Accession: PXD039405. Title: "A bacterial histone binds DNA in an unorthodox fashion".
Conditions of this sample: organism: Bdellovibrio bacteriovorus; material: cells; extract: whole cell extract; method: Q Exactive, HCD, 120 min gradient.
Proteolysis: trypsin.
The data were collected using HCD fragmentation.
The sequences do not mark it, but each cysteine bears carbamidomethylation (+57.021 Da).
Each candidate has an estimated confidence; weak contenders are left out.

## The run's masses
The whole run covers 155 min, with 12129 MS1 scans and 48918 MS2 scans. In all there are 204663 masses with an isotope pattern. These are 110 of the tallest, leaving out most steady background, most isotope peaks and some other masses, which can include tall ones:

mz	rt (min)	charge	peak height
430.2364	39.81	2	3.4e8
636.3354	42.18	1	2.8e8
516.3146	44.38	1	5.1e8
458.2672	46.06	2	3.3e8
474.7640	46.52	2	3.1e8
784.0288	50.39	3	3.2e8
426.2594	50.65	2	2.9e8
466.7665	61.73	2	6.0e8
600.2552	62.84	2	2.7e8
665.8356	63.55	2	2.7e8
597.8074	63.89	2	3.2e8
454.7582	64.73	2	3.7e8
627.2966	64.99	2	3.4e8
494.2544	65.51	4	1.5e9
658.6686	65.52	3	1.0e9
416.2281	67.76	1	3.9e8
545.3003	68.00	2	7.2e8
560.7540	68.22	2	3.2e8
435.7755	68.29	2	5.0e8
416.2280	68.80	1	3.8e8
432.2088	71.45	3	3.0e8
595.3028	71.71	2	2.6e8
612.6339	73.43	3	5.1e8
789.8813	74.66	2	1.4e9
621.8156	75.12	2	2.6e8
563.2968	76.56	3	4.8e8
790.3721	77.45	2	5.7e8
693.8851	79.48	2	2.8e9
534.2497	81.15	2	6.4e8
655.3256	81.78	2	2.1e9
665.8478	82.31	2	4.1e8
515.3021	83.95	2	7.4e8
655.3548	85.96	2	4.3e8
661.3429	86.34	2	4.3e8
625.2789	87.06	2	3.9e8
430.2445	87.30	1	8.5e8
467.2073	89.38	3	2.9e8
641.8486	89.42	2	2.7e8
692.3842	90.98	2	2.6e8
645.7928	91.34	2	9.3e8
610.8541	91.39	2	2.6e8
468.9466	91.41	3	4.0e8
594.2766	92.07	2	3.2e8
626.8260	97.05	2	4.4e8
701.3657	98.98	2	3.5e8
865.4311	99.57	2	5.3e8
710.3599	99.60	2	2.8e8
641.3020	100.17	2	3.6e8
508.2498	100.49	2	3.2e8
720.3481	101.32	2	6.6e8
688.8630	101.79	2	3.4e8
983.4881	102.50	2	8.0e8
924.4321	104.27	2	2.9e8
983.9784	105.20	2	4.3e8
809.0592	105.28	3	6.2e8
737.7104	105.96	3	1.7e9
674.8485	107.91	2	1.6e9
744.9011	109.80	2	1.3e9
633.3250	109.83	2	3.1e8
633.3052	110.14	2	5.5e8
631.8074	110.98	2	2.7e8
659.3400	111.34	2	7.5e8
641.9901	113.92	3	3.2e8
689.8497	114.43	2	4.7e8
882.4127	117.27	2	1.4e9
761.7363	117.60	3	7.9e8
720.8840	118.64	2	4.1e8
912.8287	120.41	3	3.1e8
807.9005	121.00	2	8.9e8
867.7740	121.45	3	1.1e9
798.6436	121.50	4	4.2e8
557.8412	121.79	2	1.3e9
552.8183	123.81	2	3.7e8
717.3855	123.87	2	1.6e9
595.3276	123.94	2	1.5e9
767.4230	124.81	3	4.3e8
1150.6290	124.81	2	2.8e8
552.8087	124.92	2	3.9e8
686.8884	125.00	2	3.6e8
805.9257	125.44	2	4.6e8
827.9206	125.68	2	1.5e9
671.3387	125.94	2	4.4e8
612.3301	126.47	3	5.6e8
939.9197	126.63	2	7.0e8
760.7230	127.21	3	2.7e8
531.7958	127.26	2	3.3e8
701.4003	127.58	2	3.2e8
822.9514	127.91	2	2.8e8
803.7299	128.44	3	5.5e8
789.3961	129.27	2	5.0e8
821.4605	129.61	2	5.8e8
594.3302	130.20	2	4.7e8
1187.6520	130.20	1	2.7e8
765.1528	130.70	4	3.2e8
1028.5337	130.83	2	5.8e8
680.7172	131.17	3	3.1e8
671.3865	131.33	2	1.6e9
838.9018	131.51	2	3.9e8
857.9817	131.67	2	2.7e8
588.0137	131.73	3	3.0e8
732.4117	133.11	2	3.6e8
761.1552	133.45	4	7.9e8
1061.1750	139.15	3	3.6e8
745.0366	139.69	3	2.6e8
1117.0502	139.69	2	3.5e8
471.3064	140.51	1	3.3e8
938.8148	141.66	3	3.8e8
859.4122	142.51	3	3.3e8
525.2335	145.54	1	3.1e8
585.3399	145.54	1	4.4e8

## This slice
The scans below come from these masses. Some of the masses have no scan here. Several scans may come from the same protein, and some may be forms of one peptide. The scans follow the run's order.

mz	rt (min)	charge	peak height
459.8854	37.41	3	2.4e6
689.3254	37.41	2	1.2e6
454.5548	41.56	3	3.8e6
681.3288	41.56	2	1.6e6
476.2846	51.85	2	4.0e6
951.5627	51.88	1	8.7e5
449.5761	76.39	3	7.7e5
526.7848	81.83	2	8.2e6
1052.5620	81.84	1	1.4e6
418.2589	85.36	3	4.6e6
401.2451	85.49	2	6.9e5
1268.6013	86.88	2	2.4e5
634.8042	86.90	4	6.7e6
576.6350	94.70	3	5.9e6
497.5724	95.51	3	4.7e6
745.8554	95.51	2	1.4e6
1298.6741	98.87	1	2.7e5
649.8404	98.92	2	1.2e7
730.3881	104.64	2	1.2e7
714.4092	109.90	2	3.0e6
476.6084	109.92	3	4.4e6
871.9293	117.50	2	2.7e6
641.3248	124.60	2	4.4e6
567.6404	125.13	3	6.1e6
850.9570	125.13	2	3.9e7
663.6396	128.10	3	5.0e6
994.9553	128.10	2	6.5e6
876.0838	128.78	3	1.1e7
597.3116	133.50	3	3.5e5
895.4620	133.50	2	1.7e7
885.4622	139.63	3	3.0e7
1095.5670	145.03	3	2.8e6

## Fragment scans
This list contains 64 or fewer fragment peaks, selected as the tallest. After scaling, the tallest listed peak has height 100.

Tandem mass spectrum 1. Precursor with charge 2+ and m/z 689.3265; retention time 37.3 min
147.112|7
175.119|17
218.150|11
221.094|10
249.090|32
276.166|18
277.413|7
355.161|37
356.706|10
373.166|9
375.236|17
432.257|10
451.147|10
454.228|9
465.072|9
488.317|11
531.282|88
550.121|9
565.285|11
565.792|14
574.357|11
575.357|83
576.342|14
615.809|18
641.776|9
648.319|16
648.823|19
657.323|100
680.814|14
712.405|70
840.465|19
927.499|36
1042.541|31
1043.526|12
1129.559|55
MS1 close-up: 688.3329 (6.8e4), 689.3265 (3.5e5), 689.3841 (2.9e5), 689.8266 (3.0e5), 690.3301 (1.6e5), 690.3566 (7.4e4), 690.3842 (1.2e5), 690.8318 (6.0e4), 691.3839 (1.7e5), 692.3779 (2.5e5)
Peak assignments: y1 = 175.119, y2 = 276.166, y3 = 375.236, y4 = 488.317, y5 = 575.357, y6 = 712.405, y6^2 = 356.706, y7 = 840.465, y8 = 927.499, y9 = 1042.541, y10 = 1129.559, y10^2 = 565.285, y11^2 = 615.809, b2 = 249.090, b4 = 451.147, a2 = 221.094, p-CH4SO^2 = 657.323, p-NH3^2 = 680.814
Shortlist:
1) M(+15.99)TSDSQHSLVTR (99%)

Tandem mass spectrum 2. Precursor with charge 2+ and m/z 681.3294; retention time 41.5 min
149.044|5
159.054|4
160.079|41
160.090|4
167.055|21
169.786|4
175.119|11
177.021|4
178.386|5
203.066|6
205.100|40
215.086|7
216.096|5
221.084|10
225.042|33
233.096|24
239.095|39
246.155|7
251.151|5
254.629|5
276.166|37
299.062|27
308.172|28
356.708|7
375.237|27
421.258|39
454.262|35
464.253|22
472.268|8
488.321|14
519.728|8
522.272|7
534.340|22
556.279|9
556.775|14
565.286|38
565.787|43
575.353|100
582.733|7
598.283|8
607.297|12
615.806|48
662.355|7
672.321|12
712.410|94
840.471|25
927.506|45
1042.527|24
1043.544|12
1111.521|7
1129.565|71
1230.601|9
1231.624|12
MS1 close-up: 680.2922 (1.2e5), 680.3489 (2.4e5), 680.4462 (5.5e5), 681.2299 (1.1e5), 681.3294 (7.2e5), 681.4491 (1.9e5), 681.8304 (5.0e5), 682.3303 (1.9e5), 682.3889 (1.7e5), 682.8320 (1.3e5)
Compared with scan 1, the neutral mass is about 15.99 Da lighter. Recurring here: scan 1's y6, y6^2, y7, y8, y9, y10, y10^2 and y11^2. Moved by the same mass: scan 1's b2 to 233.096.
Peak assignments: y1 = 175.119, y2 = 276.166, y3 = 375.237, y4 = 488.321, y5 = 575.353, y6 = 712.410, y6^2 = 356.708, y7 = 840.471, y8 = 927.506, y8^2 = 464.253, y9 = 1042.527, y10 = 1129.565, y10^2 = 565.286, y11 = 1230.601, y11^2 = 615.806, b2 = 233.096, y10-H2O^2 = 556.279, y10-NH3^2 = 556.775, y11-NH3^2 = 607.297, b2-H2O = 215.086, a2 = 205.100, p-H2O^2 = 672.321, internal SD = 203.066, internal SQ = 216.096, y10^2+i = 565.787
Shortlist:
1) MTSDSQHSLVTR (99%)

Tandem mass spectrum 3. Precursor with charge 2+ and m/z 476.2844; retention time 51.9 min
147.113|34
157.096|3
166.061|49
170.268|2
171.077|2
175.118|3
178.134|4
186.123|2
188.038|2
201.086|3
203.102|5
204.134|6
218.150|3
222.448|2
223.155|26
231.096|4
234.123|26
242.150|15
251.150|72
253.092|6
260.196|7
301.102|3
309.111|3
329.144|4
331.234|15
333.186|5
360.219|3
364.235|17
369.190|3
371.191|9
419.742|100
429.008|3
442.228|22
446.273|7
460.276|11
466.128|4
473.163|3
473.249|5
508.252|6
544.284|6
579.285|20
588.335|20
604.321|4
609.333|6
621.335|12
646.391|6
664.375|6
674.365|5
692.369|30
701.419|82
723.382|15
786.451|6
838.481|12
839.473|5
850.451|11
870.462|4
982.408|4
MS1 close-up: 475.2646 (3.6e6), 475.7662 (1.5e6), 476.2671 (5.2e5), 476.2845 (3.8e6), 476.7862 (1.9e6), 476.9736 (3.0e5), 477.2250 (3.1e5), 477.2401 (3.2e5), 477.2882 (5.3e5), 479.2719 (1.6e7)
Peak assignments: y1 = 147.113, y2 = 260.196, y3 = 331.234, y4 = 460.276, y5 = 588.335, y6 = 701.419, y7 = 838.481, y7^2 = 419.742, b2 = 251.150, b3 = 364.235, b5 = 621.335, b6 = 692.369, b6-H2O = 674.365, a2 = 223.155, a6 = 664.375, internal EA = 201.086, internal LQ = 242.150, internal QEA = 329.144, internal LQE = 371.191, internal LQEA = 442.228, internal HLQE = 508.252
Shortlist:
1) IHLQEAIK (99%)

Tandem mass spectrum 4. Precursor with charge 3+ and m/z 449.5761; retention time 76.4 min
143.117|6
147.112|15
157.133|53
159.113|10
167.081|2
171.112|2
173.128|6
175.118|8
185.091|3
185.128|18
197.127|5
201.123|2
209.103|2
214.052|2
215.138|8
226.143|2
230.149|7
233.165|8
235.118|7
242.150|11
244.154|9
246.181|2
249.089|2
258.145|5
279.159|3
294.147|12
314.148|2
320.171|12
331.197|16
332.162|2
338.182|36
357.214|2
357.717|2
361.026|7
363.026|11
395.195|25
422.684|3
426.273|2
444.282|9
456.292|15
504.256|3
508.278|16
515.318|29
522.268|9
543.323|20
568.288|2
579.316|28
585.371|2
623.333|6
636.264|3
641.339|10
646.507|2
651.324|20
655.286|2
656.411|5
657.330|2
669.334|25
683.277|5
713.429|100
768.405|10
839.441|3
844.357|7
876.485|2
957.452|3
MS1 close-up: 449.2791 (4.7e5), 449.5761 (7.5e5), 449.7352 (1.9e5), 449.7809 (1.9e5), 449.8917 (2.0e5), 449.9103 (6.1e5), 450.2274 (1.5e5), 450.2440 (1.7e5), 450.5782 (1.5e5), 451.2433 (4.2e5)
Peak assignments: y1 = 147.112, y2 = 294.147, y3 = 395.195, y4 = 508.278, y5 = 579.316, b2 = 201.123, b3 = 338.182, b5 = 522.268, b6 = 669.334, b7 = 768.405, b8 = 839.441, y2-CH4SO = 230.149, y3-CH4SO = 331.197, y4-CH4SO = 444.282, y5-CH4SO = 515.318, b3-H2O = 320.171, b5-H2O = 504.256, b6-H2O = 651.324, a2 = 173.128, a6 = 641.339, internal PSF-H2O = 314.148, internal PSF = 332.162
Shortlist:
1) SLHPSFVALTM(+15.99)K (99%)

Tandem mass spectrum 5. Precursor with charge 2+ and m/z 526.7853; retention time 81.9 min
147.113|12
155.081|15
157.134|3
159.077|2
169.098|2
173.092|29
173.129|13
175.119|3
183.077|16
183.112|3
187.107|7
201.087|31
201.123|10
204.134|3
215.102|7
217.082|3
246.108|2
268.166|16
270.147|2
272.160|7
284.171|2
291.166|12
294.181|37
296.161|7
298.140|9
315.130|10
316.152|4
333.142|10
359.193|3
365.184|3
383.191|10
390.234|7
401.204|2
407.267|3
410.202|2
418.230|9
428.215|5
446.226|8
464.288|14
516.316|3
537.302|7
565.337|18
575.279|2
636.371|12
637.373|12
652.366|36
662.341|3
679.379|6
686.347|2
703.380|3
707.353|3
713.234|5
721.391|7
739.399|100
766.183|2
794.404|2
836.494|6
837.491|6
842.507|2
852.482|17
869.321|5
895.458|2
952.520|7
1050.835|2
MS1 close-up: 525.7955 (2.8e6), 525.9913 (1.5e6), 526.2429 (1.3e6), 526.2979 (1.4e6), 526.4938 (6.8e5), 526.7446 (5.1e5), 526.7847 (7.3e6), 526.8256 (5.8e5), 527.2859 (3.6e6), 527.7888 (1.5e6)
Peak assignments: y1 = 147.113, y2 = 294.181, y3 = 407.267, y4 = 464.288, y5 = 565.337, y6 = 652.366, y7 = 739.399, y8 = 852.482, b2 = 201.087, b4 = 401.204, y3-NH3 = 390.234, y7-H2O = 721.391, y8-NH3^2 = 418.230, b2-H2O = 183.077, b3-H2O = 296.161, b4-H2O = 383.191, a2 = 173.092, internal TG = 159.077, internal IS-CO = 173.129, internal IS-H2O = 183.112, internal IS = 201.123, internal STG = 246.108, internal AIS = 272.160, internal SSTG = 333.142, internal AISS = 359.193
Shortlist:
1) EAISSTGIFK (99%)
Likely co-fragmented peptide: VDTVVFVSGK [z=2] - y2 = 204.134, b2 = 215.102, y3 = 291.166, b3 = 316.152, y5 = 537.302, y6 = 636.371

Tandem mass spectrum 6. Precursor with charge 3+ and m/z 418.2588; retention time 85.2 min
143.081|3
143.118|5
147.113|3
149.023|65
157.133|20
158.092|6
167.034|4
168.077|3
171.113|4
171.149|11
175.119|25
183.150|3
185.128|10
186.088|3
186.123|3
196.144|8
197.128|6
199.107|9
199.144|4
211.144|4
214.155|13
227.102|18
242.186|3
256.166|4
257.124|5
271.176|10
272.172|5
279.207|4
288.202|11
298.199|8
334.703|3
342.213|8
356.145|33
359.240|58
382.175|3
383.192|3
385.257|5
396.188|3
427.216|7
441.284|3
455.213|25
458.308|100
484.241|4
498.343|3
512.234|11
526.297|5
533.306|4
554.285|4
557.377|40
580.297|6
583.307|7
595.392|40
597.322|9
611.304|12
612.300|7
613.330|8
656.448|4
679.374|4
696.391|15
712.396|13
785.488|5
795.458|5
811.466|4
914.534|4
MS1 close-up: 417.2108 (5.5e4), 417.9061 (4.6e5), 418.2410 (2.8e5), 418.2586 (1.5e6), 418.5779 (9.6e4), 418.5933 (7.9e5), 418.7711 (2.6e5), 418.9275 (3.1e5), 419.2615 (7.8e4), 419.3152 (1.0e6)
Peak assignments: y1 = 175.119, y2 = 288.202, y3 = 359.240, y4 = 458.308, y5 = 557.377, y6 = 656.448, y7 = 785.488, y8 = 914.534, b2 = 242.186, b5 = 597.322, b6 = 696.391, b7 = 795.458, y1-NH3 = 158.092, y2-NH3 = 271.176, y3-NH3 = 342.213, y4-NH3 = 441.284, b5-NH3 = 580.297, internal VA-CO = 143.118, internal AL-CO = 157.133, internal VA = 171.113, internal VV-CO = 171.149, internal AL = 185.128, internal PE-CO = 199.107, internal VV = 199.144, internal PE = 227.102, internal PEE = 356.145, internal PEEV = 455.213, internal KPEE = 484.241, internal PEEVV = 554.285
Shortlist:
1) LKPEEVVVALR (99%)

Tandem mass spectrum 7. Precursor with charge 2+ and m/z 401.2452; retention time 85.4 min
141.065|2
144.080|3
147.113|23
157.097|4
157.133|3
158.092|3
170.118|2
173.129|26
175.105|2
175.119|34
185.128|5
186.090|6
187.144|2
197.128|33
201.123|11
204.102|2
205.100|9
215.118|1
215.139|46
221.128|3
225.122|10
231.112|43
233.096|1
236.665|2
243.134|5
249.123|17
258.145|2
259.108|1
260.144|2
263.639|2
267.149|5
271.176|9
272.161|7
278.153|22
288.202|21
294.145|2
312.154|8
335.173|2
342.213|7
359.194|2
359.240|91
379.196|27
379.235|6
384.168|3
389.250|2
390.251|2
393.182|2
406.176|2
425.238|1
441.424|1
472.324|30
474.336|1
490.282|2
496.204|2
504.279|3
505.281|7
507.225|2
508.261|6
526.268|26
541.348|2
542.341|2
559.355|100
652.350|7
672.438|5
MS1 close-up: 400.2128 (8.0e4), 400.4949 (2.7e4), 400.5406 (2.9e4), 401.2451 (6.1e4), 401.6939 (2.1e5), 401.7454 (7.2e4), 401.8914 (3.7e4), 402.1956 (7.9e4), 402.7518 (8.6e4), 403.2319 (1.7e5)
Peak assignments: y1 = 175.119, y2 = 288.202, y3 = 359.240, y4 = 472.324, y4^2 = 236.665, y5 = 559.355, y6 = 672.438, b2 = 243.134, y1-NH3 = 158.092, y2-NH3 = 271.176, y3-NH3 = 342.213, y5-H2O = 541.348, b2-H2O = 225.122, b3-H2O = 312.154, b4-H2O = 425.238, a2 = 215.139, internal LA-CO = 157.133, internal LS-CO = 173.129, internal LA = 185.128, internal LS = 201.123, internal SLA = 272.161
Shortlist:
1) ELSLALR (99%)

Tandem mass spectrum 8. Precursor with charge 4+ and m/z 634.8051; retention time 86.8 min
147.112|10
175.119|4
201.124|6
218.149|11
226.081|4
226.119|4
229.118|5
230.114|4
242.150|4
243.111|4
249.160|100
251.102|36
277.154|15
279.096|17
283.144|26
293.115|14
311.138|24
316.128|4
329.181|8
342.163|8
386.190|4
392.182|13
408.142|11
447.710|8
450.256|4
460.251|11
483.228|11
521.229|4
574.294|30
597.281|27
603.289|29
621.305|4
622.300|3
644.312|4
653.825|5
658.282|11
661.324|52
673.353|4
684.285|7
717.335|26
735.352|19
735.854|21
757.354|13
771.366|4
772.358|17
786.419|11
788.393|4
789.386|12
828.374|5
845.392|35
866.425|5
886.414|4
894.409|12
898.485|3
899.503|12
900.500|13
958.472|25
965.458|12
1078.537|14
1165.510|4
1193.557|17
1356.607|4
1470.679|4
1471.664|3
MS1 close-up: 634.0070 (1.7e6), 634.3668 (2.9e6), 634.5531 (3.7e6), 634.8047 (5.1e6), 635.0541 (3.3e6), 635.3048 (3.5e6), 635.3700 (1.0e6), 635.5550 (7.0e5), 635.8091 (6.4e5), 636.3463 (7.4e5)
Peak assignments: y1 = 147.112, y2 = 218.149, y4 = 460.251, y5 = 574.294, y6 = 661.324, y7 = 789.386, b2 = 277.154, b3 = 392.182, b5 = 684.285, b10^2 = 621.305, b12^2 = 735.352, y2-NH3 = 201.124, y3-NH3 = 329.181, y7-H2O = 771.366, y7-NH3 = 772.358, y7-H2O^2 = 386.190, a2 = 249.160, internal DYE = 408.142, b12^2+i = 735.854
Shortlist:
1) YIDYELHVHALDYNQSNNQAK with an M+1 precursor (99%)

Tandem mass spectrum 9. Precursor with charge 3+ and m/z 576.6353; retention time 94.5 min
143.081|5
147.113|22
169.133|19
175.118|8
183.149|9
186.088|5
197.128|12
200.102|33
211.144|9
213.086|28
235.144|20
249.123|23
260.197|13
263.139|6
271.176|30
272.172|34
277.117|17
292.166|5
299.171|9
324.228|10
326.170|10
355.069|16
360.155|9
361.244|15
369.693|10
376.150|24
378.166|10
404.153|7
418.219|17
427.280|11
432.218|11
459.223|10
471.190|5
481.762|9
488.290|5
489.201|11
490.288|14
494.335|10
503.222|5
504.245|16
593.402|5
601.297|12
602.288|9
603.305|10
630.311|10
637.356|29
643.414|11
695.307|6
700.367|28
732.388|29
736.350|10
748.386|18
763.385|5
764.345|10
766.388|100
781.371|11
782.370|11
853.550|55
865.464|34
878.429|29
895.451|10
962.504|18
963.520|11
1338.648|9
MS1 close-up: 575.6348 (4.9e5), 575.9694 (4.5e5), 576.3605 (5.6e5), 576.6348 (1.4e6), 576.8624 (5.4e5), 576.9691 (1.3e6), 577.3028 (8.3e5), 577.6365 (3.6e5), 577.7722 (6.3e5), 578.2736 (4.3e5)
Peak assignments: y1 = 147.113, y2 = 260.197, y3 = 361.244, y4 = 490.288, y5 = 637.356, y7 = 865.464, b2 = 263.139, b4 = 488.290, b5 = 603.305, b6 = 766.388, b7^2 = 432.218, b8 = 962.504, y6-H2O = 748.386, a2 = 235.144, internal PVE = 326.170, internal FET-H2O = 360.155, internal PDY = 376.150, internal FET = 378.166, internal YKPD = 504.245
Shortlist:
1) VYKPDYPVEFETIK (99%)
Likely co-fragmented peptide: AAGVPIIVAVNK [z=2] - b2 = 143.081, b3 = 200.102, b4 = 299.171, y6 = 643.414, y8 = 853.550

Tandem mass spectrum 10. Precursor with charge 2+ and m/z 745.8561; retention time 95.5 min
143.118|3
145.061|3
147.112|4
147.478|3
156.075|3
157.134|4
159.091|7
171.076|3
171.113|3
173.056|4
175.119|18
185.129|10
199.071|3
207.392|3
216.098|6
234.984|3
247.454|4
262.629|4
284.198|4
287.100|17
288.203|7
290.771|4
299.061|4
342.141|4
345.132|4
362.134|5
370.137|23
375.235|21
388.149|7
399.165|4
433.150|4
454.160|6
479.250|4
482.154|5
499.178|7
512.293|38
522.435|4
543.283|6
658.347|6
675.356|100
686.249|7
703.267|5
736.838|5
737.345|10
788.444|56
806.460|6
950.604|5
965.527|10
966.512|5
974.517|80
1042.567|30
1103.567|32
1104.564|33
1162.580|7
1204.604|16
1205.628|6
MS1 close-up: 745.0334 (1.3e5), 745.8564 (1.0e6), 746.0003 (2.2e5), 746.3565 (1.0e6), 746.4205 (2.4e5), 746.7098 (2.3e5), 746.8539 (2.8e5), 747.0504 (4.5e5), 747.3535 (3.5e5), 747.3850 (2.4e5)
Peak assignments: y1 = 175.119, y2 = 288.203, y3 = 375.235, y4 = 512.293, y5 = 675.356, y6 = 788.444, y7 = 974.517, y8 = 1103.567, y9 = 1204.604, b2 = 173.056, b3 = 287.100, b4 = 388.149, b6 = 703.267, y7-NH3^2 = 479.250, y8-H2O^2 = 543.283, b4-H2O = 370.137, b5-H2O = 499.178, b6-NH3 = 686.249, a2 = 145.061, p-H2O^2 = 736.838, p-NH3^2 = 737.345, internal NT = 216.098, imm(W) = 159.091, y8+i = 1104.564
Shortlist:
1) DGNTEWIYHSLR (99%)

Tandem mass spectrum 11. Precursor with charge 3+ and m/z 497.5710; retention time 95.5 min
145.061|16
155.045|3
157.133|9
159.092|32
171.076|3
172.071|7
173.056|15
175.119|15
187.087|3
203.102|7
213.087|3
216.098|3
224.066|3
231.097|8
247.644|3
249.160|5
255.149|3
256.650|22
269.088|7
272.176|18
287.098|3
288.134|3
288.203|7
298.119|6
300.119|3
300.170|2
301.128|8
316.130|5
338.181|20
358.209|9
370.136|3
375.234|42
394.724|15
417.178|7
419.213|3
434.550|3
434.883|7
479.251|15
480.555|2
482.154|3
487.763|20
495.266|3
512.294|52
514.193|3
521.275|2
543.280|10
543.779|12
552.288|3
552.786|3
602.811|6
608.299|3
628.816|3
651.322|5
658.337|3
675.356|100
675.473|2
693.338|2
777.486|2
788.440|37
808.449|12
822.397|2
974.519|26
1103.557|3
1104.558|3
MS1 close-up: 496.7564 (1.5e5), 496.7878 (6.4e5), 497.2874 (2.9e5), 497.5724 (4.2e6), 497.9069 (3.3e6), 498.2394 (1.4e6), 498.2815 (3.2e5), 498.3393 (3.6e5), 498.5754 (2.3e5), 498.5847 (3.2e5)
The same neutral mass as scan 10, in a different charge state and at about the same time. The peaks in common include scan 10's y1, y2, y3, y4, y5, y6, y7 and y8.
Peak assignments: y1 = 175.119, y2 = 288.203, y3 = 375.234, y4 = 512.294, y4^2 = 256.650, y5 = 675.356, y5^2 = 338.181, y6 = 788.440, y6^2 = 394.724, y7 = 974.519, y7^2 = 487.763, y8 = 1103.557, y8^2 = 552.288, y9^2 = 602.811, b2 = 173.056, b3 = 287.098, y3-NH3 = 358.209, y4-NH3 = 495.266, y4-H2O^2 = 247.644, y5-NH3 = 658.337, y7-NH3^2 = 479.251, y8-H2O^2 = 543.280, y10-NH3^2 = 651.322, b2-H2O = 155.045, b3-H2O = 269.088, b4-H2O = 370.136, a2 = 145.061, internal GN = 172.071, internal TE-CO = 203.102, internal TE-H2O = 213.087, internal NT = 216.098, internal TE = 231.097, internal WI-CO = 272.176, internal EW-CO = 288.134, internal EW-H2O = 298.119, internal WI = 300.170, internal YH = 301.128, internal EW = 316.130, internal TEW = 417.178, imm(W) = 159.092, y8-H2O^2+i = 543.779, y8^2+i = 552.786, y8+i = 1104.558
Shortlist:
1) DGNTEWIYHSLR (99%)

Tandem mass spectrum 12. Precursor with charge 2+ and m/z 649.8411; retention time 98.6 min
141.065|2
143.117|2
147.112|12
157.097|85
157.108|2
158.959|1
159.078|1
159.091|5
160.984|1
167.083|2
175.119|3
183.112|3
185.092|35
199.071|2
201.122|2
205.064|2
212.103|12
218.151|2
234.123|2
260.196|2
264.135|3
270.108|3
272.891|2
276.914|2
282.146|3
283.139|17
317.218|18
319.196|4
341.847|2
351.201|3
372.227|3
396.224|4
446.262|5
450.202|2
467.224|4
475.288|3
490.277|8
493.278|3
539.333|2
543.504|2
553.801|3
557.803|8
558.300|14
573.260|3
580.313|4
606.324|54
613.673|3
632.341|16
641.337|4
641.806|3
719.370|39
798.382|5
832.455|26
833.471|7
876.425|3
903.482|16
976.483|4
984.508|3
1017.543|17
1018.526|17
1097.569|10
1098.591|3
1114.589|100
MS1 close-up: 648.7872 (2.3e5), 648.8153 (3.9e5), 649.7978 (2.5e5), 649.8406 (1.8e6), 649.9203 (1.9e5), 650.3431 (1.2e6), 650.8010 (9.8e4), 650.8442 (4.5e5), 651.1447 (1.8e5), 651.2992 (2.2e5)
Peak assignments: y1 = 147.112, y2 = 260.196, y3 = 317.218, y4 = 446.262, y5 = 632.341, y6 = 719.370, y7 = 832.455, y8 = 903.482, y9 = 1017.543, y10 = 1114.589, y10^2 = 557.803, y11^2 = 606.324, b2 = 185.092, b3 = 282.146, b5 = 467.224, b6 = 580.313, y10-NH3 = 1097.569, b2-H2O = 167.083, b3-H2O = 264.135, b5-NH3 = 450.202, a2 = 157.097, p-NH3^2 = 641.337, internal IS-H2O = 183.112, internal IS = 201.122, internal PN = 212.103, internal PNA = 283.139, internal PNAI = 396.224, internal PPNAI = 493.278, imm(W) = 159.091
Shortlist:
1) SPPNAISWEGLK (99%)

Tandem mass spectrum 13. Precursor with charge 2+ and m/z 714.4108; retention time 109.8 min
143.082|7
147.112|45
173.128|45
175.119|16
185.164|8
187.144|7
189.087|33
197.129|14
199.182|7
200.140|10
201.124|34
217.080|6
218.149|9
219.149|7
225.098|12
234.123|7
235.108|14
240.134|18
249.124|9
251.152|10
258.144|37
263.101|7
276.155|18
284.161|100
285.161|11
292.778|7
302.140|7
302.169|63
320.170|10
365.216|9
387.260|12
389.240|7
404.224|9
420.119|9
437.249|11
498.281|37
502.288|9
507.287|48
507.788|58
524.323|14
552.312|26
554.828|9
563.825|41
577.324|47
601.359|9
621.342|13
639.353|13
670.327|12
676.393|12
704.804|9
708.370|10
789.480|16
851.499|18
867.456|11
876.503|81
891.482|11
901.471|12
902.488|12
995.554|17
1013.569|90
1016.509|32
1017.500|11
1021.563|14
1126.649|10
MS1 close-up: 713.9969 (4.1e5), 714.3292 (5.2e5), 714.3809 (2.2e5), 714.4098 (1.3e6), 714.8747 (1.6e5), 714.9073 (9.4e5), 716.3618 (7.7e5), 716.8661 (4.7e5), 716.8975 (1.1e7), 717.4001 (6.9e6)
Peak assignments: y1 = 147.112, y2 = 276.155, y3 = 389.240, y5 = 577.324, y6 = 676.393, y7 = 789.480, y8 = 876.503, y9 = 1013.569, y9^2 = 507.287, y10 = 1126.649, y10^2 = 563.825, b2 = 189.087, b3 = 302.169, b5 = 552.312, b6 = 639.353, b8 = 851.499, y2-H2O = 258.144, y9-H2O = 995.554, y9-H2O^2 = 498.281, y10-H2O^2 = 554.828, b3-H2O = 284.161, b6-H2O = 621.342, b10-H2O = 1021.563, a5 = 524.323, internal SL-CO = 173.128, internal SL = 201.124, internal HS = 225.098, internal IH = 251.152, internal HSLV = 437.249, y9^2+i = 507.788
Shortlist:
1) TSLIHSLVSTLEK (99%)

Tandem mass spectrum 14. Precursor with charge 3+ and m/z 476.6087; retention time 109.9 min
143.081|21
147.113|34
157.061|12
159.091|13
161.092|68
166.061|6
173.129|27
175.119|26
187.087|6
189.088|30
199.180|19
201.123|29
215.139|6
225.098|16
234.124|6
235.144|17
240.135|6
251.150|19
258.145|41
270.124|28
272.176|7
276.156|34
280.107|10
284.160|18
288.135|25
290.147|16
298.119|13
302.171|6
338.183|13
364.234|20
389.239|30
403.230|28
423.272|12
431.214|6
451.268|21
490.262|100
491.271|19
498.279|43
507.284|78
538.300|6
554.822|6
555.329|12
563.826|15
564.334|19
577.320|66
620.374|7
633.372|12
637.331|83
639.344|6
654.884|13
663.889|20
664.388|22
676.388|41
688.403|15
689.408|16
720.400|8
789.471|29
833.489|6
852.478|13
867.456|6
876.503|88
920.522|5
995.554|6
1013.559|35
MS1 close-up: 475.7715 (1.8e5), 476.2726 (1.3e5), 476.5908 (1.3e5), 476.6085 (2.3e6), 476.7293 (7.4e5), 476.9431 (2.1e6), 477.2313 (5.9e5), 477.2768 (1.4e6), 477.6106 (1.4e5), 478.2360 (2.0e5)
Same neutral mass as scan 13, in a different charge state and at about the same time. The peaks in common include that scan's y3, y5, y6, y7, y8, y9, y9^2 and y10^2.
Peak assignments: y1 = 147.113, y2 = 276.156, y3 = 389.239, y5 = 577.320, y6 = 676.388, y7 = 789.471, y8 = 876.503, y9 = 1013.559, y9^2 = 507.284, y10^2 = 563.826, y11^2 = 620.374, y12^2 = 663.889, b2 = 189.088, b3 = 302.171, b6 = 639.344, y2-H2O = 258.145, y9-H2O = 995.554, y9-H2O^2 = 498.279, y10-H2O^2 = 554.822, y12-H2O^2 = 654.884, b3-H2O = 284.160, b8-H2O = 833.489, b9-H2O = 920.522, a2 = 161.092, internal SL-CO = 173.129, internal SL = 201.123, internal TL = 215.139, internal HS = 225.098, internal IH = 251.150, internal IHS = 338.183, internal LIH = 364.234, internal STLE = 431.214, internal SLIH = 451.268, y12^2+i = 664.388
Shortlist:
1) TSLIHSLVSTLEK (99%)

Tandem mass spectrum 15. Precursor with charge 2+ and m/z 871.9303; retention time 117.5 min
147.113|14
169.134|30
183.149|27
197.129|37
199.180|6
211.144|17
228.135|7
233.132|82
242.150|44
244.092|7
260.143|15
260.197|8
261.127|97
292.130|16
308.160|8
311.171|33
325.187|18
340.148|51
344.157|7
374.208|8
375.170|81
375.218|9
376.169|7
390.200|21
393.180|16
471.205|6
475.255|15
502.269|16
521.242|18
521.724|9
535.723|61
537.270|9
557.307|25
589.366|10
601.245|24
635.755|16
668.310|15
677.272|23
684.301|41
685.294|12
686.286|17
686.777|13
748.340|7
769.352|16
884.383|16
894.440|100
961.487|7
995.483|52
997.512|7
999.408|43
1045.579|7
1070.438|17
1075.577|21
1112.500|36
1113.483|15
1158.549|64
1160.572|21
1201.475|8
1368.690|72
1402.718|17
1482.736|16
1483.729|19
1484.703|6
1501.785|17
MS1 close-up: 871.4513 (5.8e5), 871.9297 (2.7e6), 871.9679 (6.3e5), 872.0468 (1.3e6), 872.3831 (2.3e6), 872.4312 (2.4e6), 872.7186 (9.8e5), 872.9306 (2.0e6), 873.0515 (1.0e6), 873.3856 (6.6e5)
Peak assignments: y1 = 147.113, y3 = 393.180, y4 = 521.242, y5 = 684.301, y7 = 894.440, y8 = 995.483, y9 = 1158.549, y11 = 1368.690, y12 = 1482.736, b2 = 261.127, b3 = 375.170, b2-CH4SO = 197.129, b3-CH4SO = 311.171, a2 = 233.132, internal PI-CO = 183.149, internal PI = 211.144, internal IN = 228.135, internal YQ = 292.130, internal INP = 325.187, internal PIY = 374.208, internal PIYT = 475.255, internal PIYQ = 502.269, y12+i = 1483.729
Shortlist:
1) M(+15.99)INPIYTPIYQMDK (99%)

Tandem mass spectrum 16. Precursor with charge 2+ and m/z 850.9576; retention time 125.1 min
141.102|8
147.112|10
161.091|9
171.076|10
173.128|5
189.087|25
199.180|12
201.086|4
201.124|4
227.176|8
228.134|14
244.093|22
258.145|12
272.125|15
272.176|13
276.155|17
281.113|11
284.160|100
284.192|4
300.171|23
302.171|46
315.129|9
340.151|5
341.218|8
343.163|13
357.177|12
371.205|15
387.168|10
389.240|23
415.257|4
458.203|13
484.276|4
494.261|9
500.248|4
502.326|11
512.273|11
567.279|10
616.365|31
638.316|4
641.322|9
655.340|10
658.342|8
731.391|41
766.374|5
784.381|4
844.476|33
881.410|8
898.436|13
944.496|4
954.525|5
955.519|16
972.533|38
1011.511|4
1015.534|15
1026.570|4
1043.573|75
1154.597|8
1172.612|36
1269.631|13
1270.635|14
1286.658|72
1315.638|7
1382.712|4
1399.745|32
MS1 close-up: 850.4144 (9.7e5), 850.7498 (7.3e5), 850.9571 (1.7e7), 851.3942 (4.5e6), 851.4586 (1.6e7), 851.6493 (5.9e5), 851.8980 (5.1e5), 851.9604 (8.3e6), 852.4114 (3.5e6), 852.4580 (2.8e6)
Peak assignments: y1 = 147.112, y2 = 276.155, y3 = 389.240, y4 = 502.326, y5 = 616.365, y6 = 731.391, y7 = 844.476, y8 = 972.533, y9 = 1043.573, y10 = 1172.612, y11 = 1286.658, y12 = 1399.745, b2 = 189.087, b3 = 302.171, b4 = 415.257, b6 = 658.342, y2-H2O = 258.145, y8-H2O = 954.525, y8-NH3 = 955.519, y10-H2O = 1154.597, y11-NH3 = 1269.631, y12-NH3 = 1382.712, b2-H2O = 171.076, b3-H2O = 284.160, b5-NH3 = 512.273, b6-NH3 = 641.322, a2 = 161.091, internal SI-CO = 173.128, internal IL-CO = 199.180, internal EA = 201.086, internal SI = 201.124, internal IL = 227.176, internal LN = 228.134, internal NE = 244.093, internal NEA = 315.129, internal ILN = 341.218, internal LDN = 343.163, internal LNE = 357.177, y11-NH3+i = 1270.635
Shortlist:
1) TSILNEAQLDNLLEK (99%)

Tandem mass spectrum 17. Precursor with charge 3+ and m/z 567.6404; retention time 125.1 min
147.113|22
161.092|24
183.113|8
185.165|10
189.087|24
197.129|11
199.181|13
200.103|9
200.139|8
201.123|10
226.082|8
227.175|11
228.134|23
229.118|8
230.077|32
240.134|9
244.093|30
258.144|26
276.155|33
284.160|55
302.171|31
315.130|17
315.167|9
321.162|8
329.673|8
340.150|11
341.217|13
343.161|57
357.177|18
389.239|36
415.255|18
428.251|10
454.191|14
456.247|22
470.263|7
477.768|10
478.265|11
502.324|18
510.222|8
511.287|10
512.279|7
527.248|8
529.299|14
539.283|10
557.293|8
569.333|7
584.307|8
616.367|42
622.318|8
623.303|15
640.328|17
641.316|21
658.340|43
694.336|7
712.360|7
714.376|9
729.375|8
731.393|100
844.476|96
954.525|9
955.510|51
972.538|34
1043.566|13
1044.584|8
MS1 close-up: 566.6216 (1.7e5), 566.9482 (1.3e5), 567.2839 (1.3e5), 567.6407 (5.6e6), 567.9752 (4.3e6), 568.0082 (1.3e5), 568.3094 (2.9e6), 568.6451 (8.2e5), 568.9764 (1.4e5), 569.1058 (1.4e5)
The same neutral mass as scan 16, at another charge and at about the same time. Recurring here: that scan's y2, y3, y4, y5, y6, y7, y8 and y9.
Peak assignments: y1 = 147.113, y2 = 276.155, y3 = 389.239, y4 = 502.324, y5 = 616.367, y6 = 731.393, y7 = 844.476, y8 = 972.538, y9 = 1043.566, b2 = 189.087, b3 = 302.171, b4 = 415.255, b5 = 529.299, b6 = 658.340, b7 = 729.375, y2-H2O = 258.144, y8-H2O = 954.525, y8-NH3 = 955.510, y8-H2O^2 = 477.768, b3-H2O = 284.160, b5-H2O = 511.287, b6-H2O = 640.328, b6-NH3 = 641.316, a2 = 161.092, internal SI-H2O = 183.113, internal IL-CO = 199.181, internal AQ = 200.103, internal LN-CO = 200.139, internal SI = 201.123, internal NE-H2O = 226.082, internal IL = 227.175, internal LN = 228.134, internal LD = 229.118, internal DN = 230.077, internal NE = 244.093, internal NEA = 315.130, internal ILN = 341.217, internal LDN = 343.161, internal LNE = 357.177, internal SILN = 428.251, internal LDNL = 456.247, internal ILNE = 470.263, y8-H2O^2+i = 478.265
Shortlist:
1) TSILNEAQLDNLLEK (99%)

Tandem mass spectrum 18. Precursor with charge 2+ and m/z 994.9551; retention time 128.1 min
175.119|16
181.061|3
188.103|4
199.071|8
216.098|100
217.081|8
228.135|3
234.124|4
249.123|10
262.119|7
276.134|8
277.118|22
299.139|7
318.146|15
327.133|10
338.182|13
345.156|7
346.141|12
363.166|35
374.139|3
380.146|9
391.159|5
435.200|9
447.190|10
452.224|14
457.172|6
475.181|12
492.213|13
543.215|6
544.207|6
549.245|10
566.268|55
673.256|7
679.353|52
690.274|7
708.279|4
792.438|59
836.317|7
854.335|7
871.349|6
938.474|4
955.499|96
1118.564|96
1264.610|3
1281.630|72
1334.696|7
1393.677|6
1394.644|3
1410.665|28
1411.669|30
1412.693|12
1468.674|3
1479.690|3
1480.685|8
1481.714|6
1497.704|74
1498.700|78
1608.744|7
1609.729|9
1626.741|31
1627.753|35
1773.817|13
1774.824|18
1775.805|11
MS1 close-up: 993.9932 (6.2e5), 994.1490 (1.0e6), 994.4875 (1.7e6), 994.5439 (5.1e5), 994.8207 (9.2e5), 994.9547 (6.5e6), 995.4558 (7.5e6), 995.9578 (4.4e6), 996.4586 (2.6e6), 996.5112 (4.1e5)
Peak assignments: y1 = 175.119, y2 = 338.182, y3 = 452.224, y4 = 566.268, y5 = 679.353, y6 = 792.438, y7 = 955.499, y8 = 1118.564, y9 = 1281.630, y10 = 1410.665, y11 = 1497.704, y12 = 1626.741, y13 = 1773.817, b2 = 216.098, b3 = 363.166, b4 = 492.213, b6 = 708.279, b7 = 871.349, y3-NH3 = 435.200, y4-NH3 = 549.245, y7-NH3 = 938.474, y9-NH3 = 1264.610, y11-H2O = 1479.690, y11-NH3 = 1480.685, y12-H2O = 1608.744, y12-NH3 = 1609.729, b2-NH3 = 199.071, b3-H2O = 345.156, b3-NH3 = 346.141, b4-NH3 = 475.181, b6-H2O = 690.274, a2 = 188.103, internal ES = 217.081, internal LN = 228.135, internal NF-CO = 234.124, internal FE-CO = 249.123, internal NF = 262.119, internal FE = 277.118, internal YY-CO = 299.139, internal YY = 327.133, internal SEY = 380.146, internal NFE = 391.159, y10+i = 1411.669, y11+i = 1498.700, y12+i = 1627.753, y13+i = 1774.824
Shortlist:
1) TNFESEYYYLLNNYR (99%)

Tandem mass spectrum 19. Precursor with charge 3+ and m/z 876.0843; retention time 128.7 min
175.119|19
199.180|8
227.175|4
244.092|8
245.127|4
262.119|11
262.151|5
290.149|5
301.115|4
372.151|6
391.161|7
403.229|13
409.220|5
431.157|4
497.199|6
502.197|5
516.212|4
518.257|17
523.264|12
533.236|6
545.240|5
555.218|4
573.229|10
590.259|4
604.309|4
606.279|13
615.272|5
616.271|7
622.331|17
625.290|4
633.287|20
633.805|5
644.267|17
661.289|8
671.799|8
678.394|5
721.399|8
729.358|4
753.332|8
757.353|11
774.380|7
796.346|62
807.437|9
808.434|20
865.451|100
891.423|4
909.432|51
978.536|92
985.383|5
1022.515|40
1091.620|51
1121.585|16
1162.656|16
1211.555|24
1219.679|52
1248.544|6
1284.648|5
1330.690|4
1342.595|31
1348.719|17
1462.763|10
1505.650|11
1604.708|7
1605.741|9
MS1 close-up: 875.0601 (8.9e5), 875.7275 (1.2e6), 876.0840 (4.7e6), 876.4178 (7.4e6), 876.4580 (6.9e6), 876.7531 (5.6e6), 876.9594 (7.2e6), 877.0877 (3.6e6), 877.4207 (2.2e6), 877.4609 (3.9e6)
Peak assignments: y1 = 175.119, y2 = 290.149, y3 = 403.229, y4 = 518.257, y5 = 633.287, y6 = 796.346, y7 = 909.432, y8 = 1022.515, y9 = 1121.585, y10 = 1284.648, b2 = 227.175, b6 = 678.394, b7 = 807.437, b11 = 1211.555, b11^2 = 606.279, b12 = 1342.595, b12^2 = 671.799, b13 = 1505.650, b13^2 = 753.332, y5-H2O = 615.272, y7-H2O = 891.423, y12-NH3^2 = 757.353, a2 = 199.180
Shortlist:
1) LLSNHLESSDDMYVIIYDDLDR (99%)
Likely co-fragmented peptide: AAFNEGAILGSVVNFSR [z=2] - y2 = 262.151, y3 = 409.220, y4 = 523.264, b5 = 533.236, b6 = 590.259, y5 = 622.331, b7 = 661.289, y6 = 721.399, b8 = 774.380, y7 = 808.434, y8 = 865.451, y9 = 978.536, y10 = 1091.620, y11 = 1162.656, y12 = 1219.679, y13 = 1348.719, y14 = 1462.763

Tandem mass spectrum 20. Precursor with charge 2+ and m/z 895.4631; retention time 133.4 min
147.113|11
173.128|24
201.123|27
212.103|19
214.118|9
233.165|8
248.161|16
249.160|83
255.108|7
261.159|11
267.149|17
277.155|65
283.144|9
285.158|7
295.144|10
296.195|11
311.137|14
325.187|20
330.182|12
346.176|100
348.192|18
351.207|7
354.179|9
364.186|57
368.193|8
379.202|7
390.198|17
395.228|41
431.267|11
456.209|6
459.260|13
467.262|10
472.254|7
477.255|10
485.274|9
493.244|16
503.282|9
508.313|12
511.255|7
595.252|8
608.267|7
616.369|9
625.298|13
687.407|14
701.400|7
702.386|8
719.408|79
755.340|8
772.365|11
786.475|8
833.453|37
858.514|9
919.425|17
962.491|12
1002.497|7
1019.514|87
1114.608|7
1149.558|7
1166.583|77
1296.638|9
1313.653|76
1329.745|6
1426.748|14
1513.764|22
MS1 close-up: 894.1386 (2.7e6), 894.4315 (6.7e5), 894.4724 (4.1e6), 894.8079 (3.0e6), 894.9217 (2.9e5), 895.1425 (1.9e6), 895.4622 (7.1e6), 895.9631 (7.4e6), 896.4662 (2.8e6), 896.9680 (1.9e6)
Peak assignments: y1 = 147.113, y2 = 248.161, y3 = 395.228, y4 = 508.313, y6 = 719.408, y7 = 833.453, y8 = 962.491, y9 = 1019.514, y10 = 1166.583, y11 = 1313.653, y12 = 1426.748, y13 = 1513.764, b2 = 277.155, b3 = 364.186, y6-H2O = 701.400, y6-NH3 = 702.386, y9-NH3 = 1002.497, y10-NH3 = 1149.558, b3-H2O = 346.176, b4-H2O = 459.260, a2 = 249.160, internal LS-CO = 173.128, internal LS = 201.123, internal NP = 212.103, internal IF-CO = 233.165, internal IF = 261.159, internal FF-CO = 267.149, internal FF = 295.144, internal PNI = 325.187, internal SIF-H2O = 330.182, internal SIF = 348.192, internal PNIF = 472.254
Shortlist:
1) YLSIFFGENPNIFTK (99%)

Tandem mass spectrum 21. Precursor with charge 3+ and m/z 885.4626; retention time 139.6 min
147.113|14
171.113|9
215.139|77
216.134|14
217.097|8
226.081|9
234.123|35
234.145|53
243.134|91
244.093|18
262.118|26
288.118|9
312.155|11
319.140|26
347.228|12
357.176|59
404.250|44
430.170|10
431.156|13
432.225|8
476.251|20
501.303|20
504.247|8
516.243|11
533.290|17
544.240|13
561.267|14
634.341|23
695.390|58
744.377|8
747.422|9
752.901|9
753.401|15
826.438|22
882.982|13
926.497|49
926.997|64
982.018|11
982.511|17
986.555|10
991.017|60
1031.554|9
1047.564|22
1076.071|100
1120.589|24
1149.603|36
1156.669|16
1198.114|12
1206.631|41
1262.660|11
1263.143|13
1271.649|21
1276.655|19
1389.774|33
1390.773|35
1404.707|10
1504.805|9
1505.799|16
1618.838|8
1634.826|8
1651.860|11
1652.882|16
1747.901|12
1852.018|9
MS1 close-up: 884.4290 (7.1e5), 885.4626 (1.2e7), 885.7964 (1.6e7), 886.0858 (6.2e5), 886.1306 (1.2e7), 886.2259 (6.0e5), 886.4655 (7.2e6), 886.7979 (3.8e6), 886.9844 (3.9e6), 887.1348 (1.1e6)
Peak assignments: y1 = 147.113, y2 = 234.145, y3 = 347.228, y4 = 404.250, y5 = 533.290, y6 = 634.341, y7 = 747.422, y10 = 1120.589, y12 = 1389.774, y12^2 = 695.390, y13 = 1504.805, y13^2 = 752.901, y14 = 1651.860, y14^2 = 826.438, y15^2 = 882.982, y16^2 = 926.497, y17^2 = 991.017, y18^2 = 1047.564, y19^2 = 1076.071, y20^2 = 1149.603, y21^2 = 1206.631, b2 = 243.134, b3 = 357.176, b4 = 504.247, b5 = 561.267, y2-H2O = 216.134, y17-H2O^2 = 982.018, y17-NH3^2 = 982.511, y21-NH3^2 = 1198.114, b5-NH3 = 544.240, a2 = 215.139, a4 = 476.251, internal GL = 171.113, internal EN-H2O = 226.081, internal NF-CO = 234.123, internal EN = 244.093, internal NF = 262.118, internal TEG = 288.118, internal NFG = 319.140, internal NFGL = 432.225, y13^2+i = 753.401, y16^2+i = 926.997, y12+i = 1390.773
Shortlist:
1) IENFGLESIFDLRPFEITEGLSK (99%)

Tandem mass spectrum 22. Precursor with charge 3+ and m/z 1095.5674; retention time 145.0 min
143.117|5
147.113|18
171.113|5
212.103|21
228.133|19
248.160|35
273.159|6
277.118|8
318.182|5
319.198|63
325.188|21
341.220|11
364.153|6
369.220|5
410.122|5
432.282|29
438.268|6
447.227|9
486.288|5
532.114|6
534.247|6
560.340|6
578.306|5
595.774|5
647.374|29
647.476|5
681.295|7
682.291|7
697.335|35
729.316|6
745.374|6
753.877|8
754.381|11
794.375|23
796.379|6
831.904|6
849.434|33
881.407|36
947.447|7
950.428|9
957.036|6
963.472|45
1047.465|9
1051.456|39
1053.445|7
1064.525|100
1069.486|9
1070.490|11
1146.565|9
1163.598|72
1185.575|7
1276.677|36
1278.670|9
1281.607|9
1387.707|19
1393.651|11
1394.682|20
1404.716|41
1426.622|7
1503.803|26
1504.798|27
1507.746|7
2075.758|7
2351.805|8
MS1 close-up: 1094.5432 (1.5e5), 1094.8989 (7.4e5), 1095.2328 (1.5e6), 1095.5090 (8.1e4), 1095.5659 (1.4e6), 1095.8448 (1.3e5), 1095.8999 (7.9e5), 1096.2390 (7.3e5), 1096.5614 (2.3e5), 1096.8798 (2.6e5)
Peak assignments: y1 = 147.113, y2 = 248.160, y3 = 319.198, y4 = 432.282, y5 = 560.340, y6 = 647.374, y8 = 849.434, y9 = 963.472, y10 = 1064.525, y11 = 1163.598, y12 = 1276.677, y14 = 1503.803, b2 = 171.113, b3 = 318.182, b4 = 447.227, b6 = 681.295, b7 = 794.375, b8 = 881.407, b10 = 1069.486, y7-NH3 = 745.374, y11-NH3 = 1146.565, y13-NH3 = 1387.707, b9-H2O = 950.428, a2 = 143.117, internal PN = 212.103, internal NI = 228.133, internal FE = 277.118, internal PNI = 325.188, internal NIL = 341.220, internal FES = 364.153, internal PNIL = 438.268, b10+i = 1070.490, y14+i = 1504.798
Shortlist:
1) AVFESM(+15.99)LSSTPNILSSVVQLVTNSDSQIATK with an M+2 precursor (99%)

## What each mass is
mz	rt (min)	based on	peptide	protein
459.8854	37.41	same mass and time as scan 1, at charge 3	M(+15.99)TSDSQHSLVTR	KAP NTPase domain-containing protein (Q6MR98)
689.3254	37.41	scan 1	M(+15.99)TSDSQHSLVTR	KAP NTPase domain-containing protein (Q6MR98)
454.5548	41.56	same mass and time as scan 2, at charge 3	MTSDSQHSLVTR	KAP NTPase domain-containing protein (Q6MR98)
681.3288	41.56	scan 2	MTSDSQHSLVTR	KAP NTPase domain-containing protein (Q6MR98)
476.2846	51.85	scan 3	IHLQEAIK	KAP NTPase domain-containing protein (Q6MR98)
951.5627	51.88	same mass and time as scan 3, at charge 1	IHLQEAIK	KAP NTPase domain-containing protein (Q6MR98)
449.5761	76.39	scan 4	SLHPSFVALTM(+15.99)K	KAP NTPase domain-containing protein (Q6MR98)
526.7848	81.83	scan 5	EAISSTGIFK	KAP NTPase domain-containing protein (Q6MR98)
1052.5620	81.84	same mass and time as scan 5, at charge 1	EAISSTGIFK	KAP NTPase domain-containing protein (Q6MR98)
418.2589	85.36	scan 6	LKPEEVVVALR	KAP NTPase domain-containing protein (Q6MR98)
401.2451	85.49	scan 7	ELSLALR	KAP NTPase domain-containing protein (Q6MR98)
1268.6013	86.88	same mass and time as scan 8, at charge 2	YIDYELHVHALDYNQSNNQAK with an M+1 precursor	KAP NTPase domain-containing protein (Q6MR98)
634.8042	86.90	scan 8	YIDYELHVHALDYNQSNNQAK with an M+1 precursor	KAP NTPase domain-containing protein (Q6MR98)
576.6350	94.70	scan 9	VYKPDYPVEFETIK	KAP NTPase domain-containing protein (Q6MR98)
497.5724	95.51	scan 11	DGNTEWIYHSLR	KAP NTPase domain-containing protein (Q6MR98)
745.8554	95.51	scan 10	DGNTEWIYHSLR	KAP NTPase domain-containing protein (Q6MR98)
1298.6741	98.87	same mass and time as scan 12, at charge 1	SPPNAISWEGLK	KAP NTPase domain-containing protein (Q6MR98)
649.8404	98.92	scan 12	SPPNAISWEGLK	KAP NTPase domain-containing protein (Q6MR98)
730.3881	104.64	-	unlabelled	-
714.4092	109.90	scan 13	TSLIHSLVSTLEK	KAP NTPase domain-containing protein (Q6MR98)
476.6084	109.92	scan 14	TSLIHSLVSTLEK	KAP NTPase domain-containing protein (Q6MR98)
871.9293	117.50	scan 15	M(+15.99)INPIYTPIYQMDK	KAP NTPase domain-containing protein (Q6MR98)
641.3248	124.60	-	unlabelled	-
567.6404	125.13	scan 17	TSILNEAQLDNLLEK	KAP NTPase domain-containing protein (Q6MR98)
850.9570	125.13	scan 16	TSILNEAQLDNLLEK	KAP NTPase domain-containing protein (Q6MR98)
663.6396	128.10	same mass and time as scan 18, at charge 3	TNFESEYYYLLNNYR	KAP NTPase domain-containing protein (Q6MR98)
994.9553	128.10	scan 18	TNFESEYYYLLNNYR	KAP NTPase domain-containing protein (Q6MR98)
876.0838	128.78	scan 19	LLSNHLESSDDMYVIIYDDLDR	KAP NTPase domain-containing protein (Q6MR98)
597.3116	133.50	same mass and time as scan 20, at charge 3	YLSIFFGENPNIFTK	KAP NTPase domain-containing protein (Q6MR98)
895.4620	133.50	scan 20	YLSIFFGENPNIFTK	KAP NTPase domain-containing protein (Q6MR98)
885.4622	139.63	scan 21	IENFGLESIFDLRPFEITEGLSK	KAP NTPase domain-containing protein (Q6MR98)
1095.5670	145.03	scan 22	AVFESM(+15.99)LSSTPNILSSVVQLVTNSDSQIATK with an M+2 precursor	KAP NTPase domain-containing protein (Q6MR98)

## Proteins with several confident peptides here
- Scans 1, 2, 3, 4, 5, 6, 7, 8, 9, 10, 11, 12, 13, 14, 15, 16, 17, 18, 19, 20, 21 and 22: 18 peptides of KAP NTPase domain-containing protein (Bd0194, Q6MR98). These scans cover residues 35-41, 126-148, 181-193, 221-266, 268-300, 340-360, 382-396, 416-423, 483-508, 552-563, 570-591, 623-636, 681-695 and 717-728 of its 750 residues.